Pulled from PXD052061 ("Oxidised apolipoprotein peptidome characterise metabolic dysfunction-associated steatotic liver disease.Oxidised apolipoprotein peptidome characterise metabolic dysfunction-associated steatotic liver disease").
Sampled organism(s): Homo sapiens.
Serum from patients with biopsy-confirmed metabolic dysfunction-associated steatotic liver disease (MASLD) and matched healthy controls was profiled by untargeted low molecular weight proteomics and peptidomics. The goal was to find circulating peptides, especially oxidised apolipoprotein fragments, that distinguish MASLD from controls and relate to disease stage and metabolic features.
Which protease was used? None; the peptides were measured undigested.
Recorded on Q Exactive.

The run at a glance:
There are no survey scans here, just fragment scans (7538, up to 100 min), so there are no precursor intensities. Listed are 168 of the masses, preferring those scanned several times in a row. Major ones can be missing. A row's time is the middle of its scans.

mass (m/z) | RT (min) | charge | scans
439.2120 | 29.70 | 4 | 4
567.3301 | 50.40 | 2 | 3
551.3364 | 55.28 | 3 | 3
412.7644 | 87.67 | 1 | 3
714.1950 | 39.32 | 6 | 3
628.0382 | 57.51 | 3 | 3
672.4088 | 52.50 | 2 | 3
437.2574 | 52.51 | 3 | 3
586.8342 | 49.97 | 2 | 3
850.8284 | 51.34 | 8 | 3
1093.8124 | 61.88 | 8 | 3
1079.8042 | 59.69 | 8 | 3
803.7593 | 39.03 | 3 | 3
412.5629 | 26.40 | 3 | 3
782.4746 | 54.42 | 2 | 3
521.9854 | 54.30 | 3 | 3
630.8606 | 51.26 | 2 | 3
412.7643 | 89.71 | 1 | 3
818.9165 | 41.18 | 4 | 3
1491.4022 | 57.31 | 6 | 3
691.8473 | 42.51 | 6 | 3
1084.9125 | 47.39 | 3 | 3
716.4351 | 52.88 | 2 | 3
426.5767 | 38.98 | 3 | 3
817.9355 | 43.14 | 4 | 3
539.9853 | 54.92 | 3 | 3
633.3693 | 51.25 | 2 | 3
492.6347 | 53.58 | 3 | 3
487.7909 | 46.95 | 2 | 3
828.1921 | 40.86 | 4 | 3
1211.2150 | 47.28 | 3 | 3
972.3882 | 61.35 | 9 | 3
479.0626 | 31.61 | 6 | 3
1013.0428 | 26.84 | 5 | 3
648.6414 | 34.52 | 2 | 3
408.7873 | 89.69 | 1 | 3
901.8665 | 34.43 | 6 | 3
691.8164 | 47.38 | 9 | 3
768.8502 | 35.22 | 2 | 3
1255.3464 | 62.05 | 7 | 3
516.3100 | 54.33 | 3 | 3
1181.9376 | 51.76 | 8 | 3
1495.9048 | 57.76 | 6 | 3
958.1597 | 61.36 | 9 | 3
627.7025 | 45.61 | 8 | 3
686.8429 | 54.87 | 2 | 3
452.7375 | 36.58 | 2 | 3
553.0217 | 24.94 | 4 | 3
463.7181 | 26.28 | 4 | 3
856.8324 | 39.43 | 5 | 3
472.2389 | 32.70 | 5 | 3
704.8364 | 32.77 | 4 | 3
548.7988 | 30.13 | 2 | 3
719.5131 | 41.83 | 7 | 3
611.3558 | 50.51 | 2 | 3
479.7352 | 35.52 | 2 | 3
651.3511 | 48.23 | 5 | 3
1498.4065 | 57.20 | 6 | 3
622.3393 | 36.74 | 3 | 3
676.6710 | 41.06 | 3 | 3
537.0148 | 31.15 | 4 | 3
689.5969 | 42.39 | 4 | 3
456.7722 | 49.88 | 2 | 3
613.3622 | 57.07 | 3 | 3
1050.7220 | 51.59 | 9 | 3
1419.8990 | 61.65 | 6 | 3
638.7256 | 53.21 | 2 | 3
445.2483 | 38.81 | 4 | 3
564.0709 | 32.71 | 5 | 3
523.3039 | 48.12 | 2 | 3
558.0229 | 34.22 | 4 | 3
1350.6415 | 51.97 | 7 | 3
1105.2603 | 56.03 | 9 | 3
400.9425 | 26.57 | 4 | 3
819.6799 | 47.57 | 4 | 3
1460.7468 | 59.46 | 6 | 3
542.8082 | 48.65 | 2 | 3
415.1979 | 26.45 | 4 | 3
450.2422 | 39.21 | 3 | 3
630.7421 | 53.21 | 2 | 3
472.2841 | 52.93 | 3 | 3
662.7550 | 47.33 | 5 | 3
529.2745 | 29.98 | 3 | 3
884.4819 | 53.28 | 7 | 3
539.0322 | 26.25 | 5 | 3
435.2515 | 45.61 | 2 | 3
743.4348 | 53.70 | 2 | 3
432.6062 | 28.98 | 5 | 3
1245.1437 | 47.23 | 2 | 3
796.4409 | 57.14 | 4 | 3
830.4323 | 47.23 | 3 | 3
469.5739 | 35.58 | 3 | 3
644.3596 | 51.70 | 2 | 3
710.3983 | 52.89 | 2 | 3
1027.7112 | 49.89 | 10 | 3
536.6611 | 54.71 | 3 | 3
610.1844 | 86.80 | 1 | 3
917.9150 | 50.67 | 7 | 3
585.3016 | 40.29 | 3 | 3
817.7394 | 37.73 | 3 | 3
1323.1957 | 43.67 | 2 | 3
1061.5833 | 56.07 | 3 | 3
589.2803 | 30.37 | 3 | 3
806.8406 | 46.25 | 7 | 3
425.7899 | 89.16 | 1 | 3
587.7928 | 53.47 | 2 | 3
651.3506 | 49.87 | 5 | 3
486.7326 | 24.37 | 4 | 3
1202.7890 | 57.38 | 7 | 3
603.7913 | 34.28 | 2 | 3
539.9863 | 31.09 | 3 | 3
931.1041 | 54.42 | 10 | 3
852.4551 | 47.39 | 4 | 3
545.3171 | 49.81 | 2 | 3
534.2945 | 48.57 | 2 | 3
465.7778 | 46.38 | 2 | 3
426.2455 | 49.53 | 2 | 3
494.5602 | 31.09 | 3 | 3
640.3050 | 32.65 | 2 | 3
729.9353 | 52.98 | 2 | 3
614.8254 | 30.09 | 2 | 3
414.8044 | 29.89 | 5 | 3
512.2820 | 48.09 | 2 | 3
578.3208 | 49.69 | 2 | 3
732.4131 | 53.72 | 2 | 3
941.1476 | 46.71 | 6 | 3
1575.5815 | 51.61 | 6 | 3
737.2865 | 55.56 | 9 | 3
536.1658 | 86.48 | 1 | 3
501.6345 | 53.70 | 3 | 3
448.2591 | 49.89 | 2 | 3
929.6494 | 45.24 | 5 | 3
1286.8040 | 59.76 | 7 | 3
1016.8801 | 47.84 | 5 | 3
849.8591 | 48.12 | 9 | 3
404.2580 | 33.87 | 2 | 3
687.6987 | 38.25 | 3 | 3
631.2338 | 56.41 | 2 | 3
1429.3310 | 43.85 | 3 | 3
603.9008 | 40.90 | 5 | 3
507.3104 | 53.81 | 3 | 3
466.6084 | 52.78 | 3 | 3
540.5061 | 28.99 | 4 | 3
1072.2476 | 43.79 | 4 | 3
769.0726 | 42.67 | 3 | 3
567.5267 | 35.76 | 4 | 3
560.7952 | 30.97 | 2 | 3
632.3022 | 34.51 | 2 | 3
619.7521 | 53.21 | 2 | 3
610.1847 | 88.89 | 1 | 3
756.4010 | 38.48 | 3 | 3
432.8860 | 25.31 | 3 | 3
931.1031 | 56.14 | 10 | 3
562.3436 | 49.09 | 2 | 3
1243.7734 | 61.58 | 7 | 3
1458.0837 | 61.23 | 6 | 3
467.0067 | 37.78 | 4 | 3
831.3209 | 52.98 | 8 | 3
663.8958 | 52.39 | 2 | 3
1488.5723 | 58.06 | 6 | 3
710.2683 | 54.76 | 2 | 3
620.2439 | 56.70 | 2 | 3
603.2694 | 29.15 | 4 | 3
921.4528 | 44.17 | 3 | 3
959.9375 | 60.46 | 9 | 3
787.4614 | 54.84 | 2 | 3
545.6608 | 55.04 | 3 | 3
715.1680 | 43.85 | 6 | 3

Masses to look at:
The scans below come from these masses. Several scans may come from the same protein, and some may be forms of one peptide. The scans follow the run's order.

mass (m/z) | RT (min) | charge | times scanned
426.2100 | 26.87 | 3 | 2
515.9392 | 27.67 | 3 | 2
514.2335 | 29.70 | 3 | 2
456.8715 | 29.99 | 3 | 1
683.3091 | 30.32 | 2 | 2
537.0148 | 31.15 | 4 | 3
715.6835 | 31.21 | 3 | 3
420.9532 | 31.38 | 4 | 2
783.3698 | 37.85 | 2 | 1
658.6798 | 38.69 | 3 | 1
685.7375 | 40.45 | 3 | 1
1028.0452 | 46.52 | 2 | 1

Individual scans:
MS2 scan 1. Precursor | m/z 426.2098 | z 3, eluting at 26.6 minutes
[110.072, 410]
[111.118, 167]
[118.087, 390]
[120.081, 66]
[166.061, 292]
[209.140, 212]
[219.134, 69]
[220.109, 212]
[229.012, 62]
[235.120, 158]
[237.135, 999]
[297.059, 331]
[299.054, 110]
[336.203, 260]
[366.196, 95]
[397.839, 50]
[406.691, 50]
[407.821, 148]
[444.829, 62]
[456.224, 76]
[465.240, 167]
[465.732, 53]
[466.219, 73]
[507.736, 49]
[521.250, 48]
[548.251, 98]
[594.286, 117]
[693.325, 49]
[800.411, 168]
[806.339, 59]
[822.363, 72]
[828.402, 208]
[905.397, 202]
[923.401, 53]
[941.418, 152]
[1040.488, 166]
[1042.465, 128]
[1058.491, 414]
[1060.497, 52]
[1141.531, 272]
First choice: VHVEEPHTETV (0.98)
Protein: Alpha-2-macroglobulin (A2M, P01023)
Peak labels:
110.072: imm H
118.087: y1
209.140: a2
219.134: y2
235.120: internal-PH
237.135: b2
336.203: b3
406.691: y7 2+
456.224: b8-H2O 2+
465.240: b4
594.286: b5
828.402: b7
923.401: y8-H2O
941.418: y8
1040.488: y9
1058.491: b9
1141.531: b10-H2O

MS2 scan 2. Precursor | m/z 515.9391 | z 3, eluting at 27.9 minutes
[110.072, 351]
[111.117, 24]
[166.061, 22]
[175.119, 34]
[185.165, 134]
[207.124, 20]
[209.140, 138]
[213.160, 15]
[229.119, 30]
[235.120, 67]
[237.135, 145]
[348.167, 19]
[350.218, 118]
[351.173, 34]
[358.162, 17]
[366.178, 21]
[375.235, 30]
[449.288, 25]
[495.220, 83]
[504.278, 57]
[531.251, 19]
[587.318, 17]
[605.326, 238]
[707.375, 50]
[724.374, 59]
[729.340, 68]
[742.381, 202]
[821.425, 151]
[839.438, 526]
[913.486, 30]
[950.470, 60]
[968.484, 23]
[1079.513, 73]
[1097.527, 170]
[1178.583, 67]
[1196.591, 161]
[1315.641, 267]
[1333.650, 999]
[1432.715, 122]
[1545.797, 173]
First choice: LVHVEEPHTETVR (0.99)
Protein: Alpha-2-macroglobulin (A2M, P01023)
Peak labels:
110.072: imm H
175.119: y1
185.165: a2
207.124: internal-PH-CO
209.140: internal-VH-CO
213.160: b2
229.119: internal-VE
235.120: internal-PH
237.135: internal-VH
348.167: internal-HVE-H2O
350.218: b3
358.162: internal-VEE
366.178: internal-HVE
375.235: y3
449.288: b4
495.220: internal-HVEE
504.278: y4
587.318: y5-H2O
605.326: y5
707.375: b6
724.374: y6-H2O
742.381: y6
821.425: y7-H2O
839.438: y7
950.470: y8-H2O
968.484: y8
1079.513: y9-H2O
1097.527: y9
1178.583: y10-H2O
1196.591: y10
1315.641: y11-H2O
1333.650: y11
1432.715: y12
1545.797: p

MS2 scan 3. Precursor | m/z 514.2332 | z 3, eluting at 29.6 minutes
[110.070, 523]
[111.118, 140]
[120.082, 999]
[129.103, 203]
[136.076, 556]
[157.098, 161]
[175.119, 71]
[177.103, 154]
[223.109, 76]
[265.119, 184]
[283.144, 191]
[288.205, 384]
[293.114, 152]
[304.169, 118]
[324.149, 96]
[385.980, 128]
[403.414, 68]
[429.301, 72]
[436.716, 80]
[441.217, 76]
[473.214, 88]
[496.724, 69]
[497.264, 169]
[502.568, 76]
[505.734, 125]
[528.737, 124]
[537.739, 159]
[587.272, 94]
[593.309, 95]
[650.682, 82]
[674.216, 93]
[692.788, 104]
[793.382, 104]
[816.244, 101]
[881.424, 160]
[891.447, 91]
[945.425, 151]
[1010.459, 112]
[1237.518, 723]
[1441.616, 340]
First choice: VGFYESDVM[+15.9949]GRGHA (0.90)
Protein: Alpha-2-macroglobulin (A2M, P01023)
Peak labels:
110.070: imm H
120.082: imm F
129.103: a2
136.076: imm Y
157.098: b2
265.119: internal-YE-CO
293.114: internal-YE
304.169: b3
441.217: y9-CH4SO 2+
473.214: y9 2+
497.264: y5
528.737: y10-H2O 2+
537.739: y10 2+
692.788: y12 2+
881.424: y9-CH4SO
945.425: y9
1237.518: y11
1441.616: y13

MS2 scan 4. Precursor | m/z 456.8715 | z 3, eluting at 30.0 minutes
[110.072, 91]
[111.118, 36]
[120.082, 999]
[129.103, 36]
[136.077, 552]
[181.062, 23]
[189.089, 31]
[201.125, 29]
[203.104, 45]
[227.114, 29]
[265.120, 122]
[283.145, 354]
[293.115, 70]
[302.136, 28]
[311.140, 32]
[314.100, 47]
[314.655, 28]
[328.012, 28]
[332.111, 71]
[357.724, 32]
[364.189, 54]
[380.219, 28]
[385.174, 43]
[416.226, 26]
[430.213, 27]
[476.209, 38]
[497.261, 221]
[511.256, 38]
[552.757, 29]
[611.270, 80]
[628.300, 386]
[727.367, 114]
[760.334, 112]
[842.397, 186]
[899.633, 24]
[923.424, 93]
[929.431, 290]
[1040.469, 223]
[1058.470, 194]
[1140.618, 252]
First choice: FYESDVMGRGHA (0.99)
Protein: Alpha-2-macroglobulin (A2M, P01023)
Peak labels:
110.072: imm H
120.082: imm F
136.077: imm Y
227.114: y2
265.120: internal-YE-CO
283.145: a2
293.115: internal-YE
302.136: internal-SDV
311.140: b2
314.100: internal-ESD-H2O
314.655: y6 2+
332.111: internal-ESD
364.189: y7 2+
497.261: y5
611.270: y11 2+
628.300: y6
727.367: y7
842.397: y8
929.431: y9
1040.469: y10-H2O
1058.470: y10

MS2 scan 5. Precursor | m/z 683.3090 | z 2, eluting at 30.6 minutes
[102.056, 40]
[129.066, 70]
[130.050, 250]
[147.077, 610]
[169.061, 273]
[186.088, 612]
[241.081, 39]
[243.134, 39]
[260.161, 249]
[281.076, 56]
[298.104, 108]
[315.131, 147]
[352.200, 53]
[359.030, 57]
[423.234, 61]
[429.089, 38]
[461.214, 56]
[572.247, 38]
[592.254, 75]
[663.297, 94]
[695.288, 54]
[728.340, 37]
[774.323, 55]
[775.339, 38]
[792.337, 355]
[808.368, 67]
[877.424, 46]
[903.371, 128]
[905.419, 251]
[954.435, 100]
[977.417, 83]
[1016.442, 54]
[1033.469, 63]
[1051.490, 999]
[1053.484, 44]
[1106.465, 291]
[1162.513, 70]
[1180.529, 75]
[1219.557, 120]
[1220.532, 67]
First choice: GQEPPEHMAELQ (0.99)
Protein: Sulfhydryl oxidase 1 (QSOX1, O00391)
Peak labels:
102.056: imm E
129.066: y1-H2O
130.050: y1-NH3
147.077: y1
169.061: b2-NH3
186.088: b2
243.134: y2-NH3
260.161: y2
298.104: b3-NH3
315.131: b3
461.214: internal-PPEH
592.254: internal-PPEHM
663.297: internal-PPEHMA
695.288: internal-PEHMAE
728.340: y6
775.339: b7
954.435: y8
977.417: b9
1051.490: y9
1106.465: b10
1162.513: y10-H2O
1180.529: y10

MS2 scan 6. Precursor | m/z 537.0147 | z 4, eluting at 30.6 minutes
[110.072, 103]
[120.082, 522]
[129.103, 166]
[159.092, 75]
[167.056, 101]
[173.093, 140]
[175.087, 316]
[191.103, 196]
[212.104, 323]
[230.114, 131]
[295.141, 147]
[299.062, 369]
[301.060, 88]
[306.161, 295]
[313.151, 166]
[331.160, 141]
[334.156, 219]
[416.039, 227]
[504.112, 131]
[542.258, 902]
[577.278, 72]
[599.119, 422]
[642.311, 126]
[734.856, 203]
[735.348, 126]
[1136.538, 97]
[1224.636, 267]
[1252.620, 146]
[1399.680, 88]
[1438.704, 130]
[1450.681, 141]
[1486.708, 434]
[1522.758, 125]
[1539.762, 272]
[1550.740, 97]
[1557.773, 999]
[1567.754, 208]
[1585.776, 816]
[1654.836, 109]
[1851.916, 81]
First choice: FWKDNLQHKDSSVPNTGTA (0.90)
Protein: Complement C5 (C5, P01031)
Peak labels:
110.072: imm H
120.082: imm F
159.092: imm W
173.093: y2-H2O
191.103: y2
212.104: internal-PN
230.114: y3-H2O
295.141: internal-PNT-H2O
306.161: a2
313.151: internal-PNT
331.160: y4-H2O
334.156: b2
542.258: y6-H2O
577.278: b4
642.311: y7-NH3
734.856: b12-H2O 2+
735.348: b12-NH3 2+
1399.680: b11
1486.708: b12
1585.776: b13

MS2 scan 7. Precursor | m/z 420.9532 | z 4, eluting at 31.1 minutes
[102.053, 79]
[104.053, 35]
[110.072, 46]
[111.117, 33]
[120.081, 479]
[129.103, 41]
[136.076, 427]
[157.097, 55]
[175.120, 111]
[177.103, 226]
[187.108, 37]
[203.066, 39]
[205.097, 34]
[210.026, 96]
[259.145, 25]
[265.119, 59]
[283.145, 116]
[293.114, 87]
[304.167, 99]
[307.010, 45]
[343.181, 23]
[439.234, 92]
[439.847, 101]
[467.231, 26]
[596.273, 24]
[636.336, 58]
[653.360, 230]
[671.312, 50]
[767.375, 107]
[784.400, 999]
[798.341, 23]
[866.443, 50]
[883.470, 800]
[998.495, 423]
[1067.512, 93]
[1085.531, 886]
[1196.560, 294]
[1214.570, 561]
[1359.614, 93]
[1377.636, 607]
Compared with scan 3, the neutral mass is about 140.11 Da heavier. Recurring here: scan 3's b2 and b3. Moved by the same mass: that scan's y9 to 1085.531 (y10 here), y11 to 1377.636 (y12 here).
First choice: VGFYESDVMGRGHAR (0.99)
Protein: Alpha-2-macroglobulin (A2M, P01023)
Peak labels:
104.053: imm M
110.072: imm H
120.081: imm F
129.103: a2
136.076: imm Y
157.097: b2
175.120: y1
177.103: internal-GF-CO
203.066: internal-SD
205.097: internal-GF
265.119: internal-YE-CO
293.114: internal-YE
304.167: b3
439.234: a4
467.231: b4
596.273: b5
636.336: y6-NH3
653.360: y6
767.375: y7-NH3
784.400: y7
798.341: b7
866.443: y8-NH3
883.470: y8
998.495: y9
1067.512: y10-H2O
1085.531: y10
1196.560: y11-H2O
1214.570: y11
1359.614: y12-H2O
1377.636: y12

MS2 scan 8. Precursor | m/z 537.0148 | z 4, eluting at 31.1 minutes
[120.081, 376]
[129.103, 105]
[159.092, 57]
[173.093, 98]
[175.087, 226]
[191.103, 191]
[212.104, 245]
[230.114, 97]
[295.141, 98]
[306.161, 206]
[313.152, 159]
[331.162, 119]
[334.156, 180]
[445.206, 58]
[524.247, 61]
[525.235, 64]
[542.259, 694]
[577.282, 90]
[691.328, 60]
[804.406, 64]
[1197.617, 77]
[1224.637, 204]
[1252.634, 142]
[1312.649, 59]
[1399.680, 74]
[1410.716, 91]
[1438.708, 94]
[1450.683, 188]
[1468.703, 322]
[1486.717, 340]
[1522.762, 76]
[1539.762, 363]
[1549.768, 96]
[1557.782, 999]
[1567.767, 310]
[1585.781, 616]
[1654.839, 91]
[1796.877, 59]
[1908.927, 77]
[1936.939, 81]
Same precursor as scan 6. The peaks in common include that scan's b2, b4, b11, b12, b13 and y2.
First choice: FWKDNLQHKDSSVPNTGTA (0.99)
Protein: Complement C5 (C5, P01031)
Peak labels:
120.081: imm F
159.092: imm W
173.093: y2-H2O
191.103: y2
212.104: internal-PN
230.114: y3-H2O
295.141: internal-PNT-H2O
306.161: a2
313.152: internal-PNT
331.162: y4-H2O
334.156: b2
445.206: y5-H2O
542.259: y6-H2O
577.282: b4
691.328: b5
804.406: b6
1197.617: b9
1312.649: b10
1399.680: b11
1468.703: b12-H2O
1486.717: b12
1557.782: a13
1567.767: b13-H2O
1585.781: b13
1796.877: b15
1936.939: b17-H2O

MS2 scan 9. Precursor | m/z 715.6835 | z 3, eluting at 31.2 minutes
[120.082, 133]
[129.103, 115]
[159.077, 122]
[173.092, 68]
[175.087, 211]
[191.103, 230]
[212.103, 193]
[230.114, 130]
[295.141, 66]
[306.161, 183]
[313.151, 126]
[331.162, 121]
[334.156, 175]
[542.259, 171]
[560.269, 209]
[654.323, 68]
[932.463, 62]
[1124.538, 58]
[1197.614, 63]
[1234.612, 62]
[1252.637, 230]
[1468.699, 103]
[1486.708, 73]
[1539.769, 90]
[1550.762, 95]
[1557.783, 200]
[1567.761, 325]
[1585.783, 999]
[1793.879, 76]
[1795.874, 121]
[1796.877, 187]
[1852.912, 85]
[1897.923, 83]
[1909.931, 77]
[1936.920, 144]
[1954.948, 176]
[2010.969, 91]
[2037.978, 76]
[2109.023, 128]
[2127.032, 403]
The same neutral mass as scan 6, at another charge. The peaks in common include scan 6's b2, b12, b13 and y2.
First choice: FWKDNLQHKDSSVPNTGTA (0.90)
Protein: Complement C5 (C5, P01031)
Peak labels:
120.082: imm F
159.077: internal-TG
173.092: y2-H2O
191.103: y2
212.103: internal-PN
230.114: y3-H2O
295.141: internal-PNT-H2O
306.161: a2
313.151: internal-PNT
331.162: y4-H2O
334.156: b2
542.259: y6-H2O
560.269: y6
932.463: b7
1197.614: b9
1468.699: b12-H2O
1486.708: b12
1550.762: y15-H2O
1557.783: a13
1567.761: b13-H2O
1585.783: b13
1793.879: y17-H2O
1796.877: b15
1897.923: b16
1936.920: b17-H2O
1954.948: b17
2037.978: b18-H2O

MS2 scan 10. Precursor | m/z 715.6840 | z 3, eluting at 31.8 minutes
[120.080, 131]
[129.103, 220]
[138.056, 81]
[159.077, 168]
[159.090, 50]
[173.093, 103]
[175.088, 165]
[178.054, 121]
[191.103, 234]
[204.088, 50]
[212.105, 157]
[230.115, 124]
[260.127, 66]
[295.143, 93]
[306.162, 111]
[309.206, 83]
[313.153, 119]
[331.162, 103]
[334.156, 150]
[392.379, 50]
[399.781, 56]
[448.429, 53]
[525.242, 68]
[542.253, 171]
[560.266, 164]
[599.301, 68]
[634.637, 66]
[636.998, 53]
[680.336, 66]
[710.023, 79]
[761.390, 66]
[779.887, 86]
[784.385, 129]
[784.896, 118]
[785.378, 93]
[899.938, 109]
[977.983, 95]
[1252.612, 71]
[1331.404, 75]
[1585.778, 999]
Same neutral mass as scan 8, in a different charge state. Shared peaks include scan 8's b2, b13 and y2.
First choice: FWKDNLQHKDSSVPNTGTA (0.90)
Protein: Complement C5 (C5, P01031)
Peak labels:
120.080: imm F
159.077: internal-TG
159.090: imm W
173.093: y2-H2O
191.103: y2
212.105: internal-PN
230.115: y3-H2O
306.162: a2
313.153: internal-PNT
331.162: y4-H2O
334.156: b2
542.253: y6-H2O
560.266: y6
599.301: b9 2+
784.385: b13-H2O 2+
784.896: y15 2+
977.983: b17 2+
1585.778: b13

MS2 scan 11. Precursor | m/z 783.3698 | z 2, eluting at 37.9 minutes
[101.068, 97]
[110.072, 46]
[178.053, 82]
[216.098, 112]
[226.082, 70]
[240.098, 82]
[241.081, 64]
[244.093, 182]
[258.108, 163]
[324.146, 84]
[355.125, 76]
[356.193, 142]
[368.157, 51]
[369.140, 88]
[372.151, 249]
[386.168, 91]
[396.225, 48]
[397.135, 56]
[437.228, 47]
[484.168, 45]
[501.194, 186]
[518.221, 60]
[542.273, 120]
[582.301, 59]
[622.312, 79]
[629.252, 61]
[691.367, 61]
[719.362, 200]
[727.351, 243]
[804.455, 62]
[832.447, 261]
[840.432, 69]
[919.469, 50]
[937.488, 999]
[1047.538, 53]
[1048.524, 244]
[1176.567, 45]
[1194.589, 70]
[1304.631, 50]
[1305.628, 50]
First choice: NEQEQPLGQWHLS (0.99)
Protein: Sulfhydryl oxidase 1 (QSOX1, O00391)
Peak labels:
110.072: imm H
216.098: a2
226.082: b2-H2O
240.098: internal-EQ-H2O
244.093: b2
258.108: internal-EQ
324.146: internal-WH
355.125: b3-NH3
356.193: y3
368.157: internal-QEQ-H2O
372.151: b3
386.168: internal-QEQ
396.225: internal-QPLG
437.228: internal-WHL
484.168: b4-NH3
501.194: b4
542.273: y4
582.301: internal-PLGQW
629.252: b5
719.362: internal-PLGQWH
727.351: y6
840.432: y7
919.469: y8-H2O
937.488: y8
1047.538: y9-H2O
1048.524: y9-NH3
1194.589: y10
1304.631: y11-H2O
1305.628: y11-NH3

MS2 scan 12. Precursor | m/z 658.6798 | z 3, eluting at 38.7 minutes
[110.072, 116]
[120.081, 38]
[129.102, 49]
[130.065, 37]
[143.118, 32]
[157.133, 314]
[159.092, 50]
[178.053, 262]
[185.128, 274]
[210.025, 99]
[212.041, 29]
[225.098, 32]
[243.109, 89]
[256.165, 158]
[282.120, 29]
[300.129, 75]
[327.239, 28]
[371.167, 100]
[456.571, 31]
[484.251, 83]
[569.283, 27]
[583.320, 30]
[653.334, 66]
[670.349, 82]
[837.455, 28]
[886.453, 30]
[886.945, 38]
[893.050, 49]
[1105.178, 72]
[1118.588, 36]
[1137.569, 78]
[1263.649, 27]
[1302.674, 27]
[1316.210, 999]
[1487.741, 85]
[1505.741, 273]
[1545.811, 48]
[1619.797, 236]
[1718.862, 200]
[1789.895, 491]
First choice: ALAVNPRDPPSWSVLAGHS (0.99)
Protein: Talin-1 (TLN1, Q9Y490)
Peak labels:
110.072: imm H
157.133: a2
159.092: imm W
185.128: b2
225.098: y2-H2O
243.109: y2
256.165: b3
282.120: y3-H2O
300.129: y3
371.167: y4
484.251: y5
569.283: y11 2+
583.320: y6
670.349: y7
837.455: b8
886.453: y17-H2O 2+
886.945: y17-NH3 2+
1118.588: b11
1137.569: y11
1487.741: y14-H2O
1505.741: y14
1619.797: y15
1718.862: y16
1789.895: y17

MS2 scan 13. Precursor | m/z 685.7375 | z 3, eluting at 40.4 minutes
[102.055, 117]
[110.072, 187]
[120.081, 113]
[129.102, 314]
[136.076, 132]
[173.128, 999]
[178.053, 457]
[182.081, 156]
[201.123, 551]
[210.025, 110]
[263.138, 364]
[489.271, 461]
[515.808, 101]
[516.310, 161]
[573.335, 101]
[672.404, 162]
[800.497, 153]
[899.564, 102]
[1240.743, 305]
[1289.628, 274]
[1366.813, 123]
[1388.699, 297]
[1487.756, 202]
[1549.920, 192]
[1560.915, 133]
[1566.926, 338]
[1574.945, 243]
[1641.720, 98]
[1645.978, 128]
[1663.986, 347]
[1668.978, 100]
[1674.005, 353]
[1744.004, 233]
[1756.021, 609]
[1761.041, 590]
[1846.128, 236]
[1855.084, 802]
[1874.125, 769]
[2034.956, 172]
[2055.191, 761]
First choice: SIVSALKREALVKGNPPIY (0.90)
Protein: Complement C5 (C5, P01031)
Peak labels:
102.055: imm E
136.076: imm Y
173.128: a2
182.081: y1
201.123: b2
489.271: y4
1549.920: b15-NH3
1566.926: b15
1645.978: b16-H2O
1663.986: b16
1668.978: y15
1744.004: b17-NH3
1756.021: y16
1761.041: b17
1846.128: a18
1855.084: y17
1874.125: b18
2055.191: p

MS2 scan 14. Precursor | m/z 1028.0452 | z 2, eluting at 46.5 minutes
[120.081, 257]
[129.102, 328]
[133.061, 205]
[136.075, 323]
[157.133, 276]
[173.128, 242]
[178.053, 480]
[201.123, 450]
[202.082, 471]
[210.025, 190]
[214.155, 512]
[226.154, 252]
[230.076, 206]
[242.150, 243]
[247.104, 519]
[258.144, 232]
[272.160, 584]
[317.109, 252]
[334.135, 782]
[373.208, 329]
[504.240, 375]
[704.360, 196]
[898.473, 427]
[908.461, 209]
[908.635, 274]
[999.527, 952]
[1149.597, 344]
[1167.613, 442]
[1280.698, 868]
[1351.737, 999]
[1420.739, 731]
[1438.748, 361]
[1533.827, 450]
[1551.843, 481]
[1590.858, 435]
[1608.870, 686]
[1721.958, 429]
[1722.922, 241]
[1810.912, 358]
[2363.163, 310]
First choice: SLALGTFAHTPALASLGLSNN (0.99)
Protein: Insulin-like growth factor-binding protein complex acid labile subunit (IGFALS, P35858)
Peak labels:
120.081: imm F
133.061: y1
173.128: a2
201.123: b2
202.082: internal-SN
230.076: y2-NH3
242.150: internal-ALG
247.104: y2
258.144: internal-SLG
272.160: b3
317.109: y3-NH3
334.135: y3
504.240: y5
704.360: y7
898.473: b9
999.527: b10
1149.597: b12-H2O
1167.613: b12
1280.698: b13
1351.737: b14
1533.827: b16-H2O
1551.843: b16
1590.858: b17-H2O
1608.870: b17
1721.958: b18

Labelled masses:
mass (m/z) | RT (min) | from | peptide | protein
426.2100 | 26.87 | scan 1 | VHVEEPHTETV | A2M
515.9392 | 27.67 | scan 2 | LVHVEEPHTETVR | A2M
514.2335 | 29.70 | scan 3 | VGFYESDVM[+15.9949]GRGHA | A2M
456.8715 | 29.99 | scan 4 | FYESDVMGRGHA | A2M
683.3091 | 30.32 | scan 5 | GQEPPEHMAELQ | QSOX1
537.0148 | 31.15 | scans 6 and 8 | FWKDNLQHKDSSVPNTGTA | C5
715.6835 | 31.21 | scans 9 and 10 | FWKDNLQHKDSSVPNTGTA | C5
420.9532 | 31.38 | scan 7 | VGFYESDVMGRGHAR | A2M
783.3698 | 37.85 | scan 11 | NEQEQPLGQWHLS | QSOX1
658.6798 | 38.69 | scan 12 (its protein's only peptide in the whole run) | ALAVNPRDPPSWSVLAGHS | TLN1 (rests on one peptide)
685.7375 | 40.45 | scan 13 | SIVSALKREALVKGNPPIY | C5
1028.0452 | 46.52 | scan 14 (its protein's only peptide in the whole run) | SLALGTFAHTPALASLGLSNN | IGFALS (rests on one peptide)

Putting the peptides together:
- Scans 1, 2, 3, 4 and 7: 5 peptides of Alpha-2-macroglobulin (A2M, P01023). These scans cover residues 705-732 of its 1474 residues.
- Scans 5 and 11: 2 peptides of Sulfhydryl oxidase 1 (QSOX1, O00391). These scans cover residues 618-629 and 631-643 of its 747 residues.
- Scans 6, 8, 9, 10 and 13: 2 peptides of Complement C5 (C5, P01031). These scans cover residues 1207-1225 and 1227-1245 of its 1676 residues.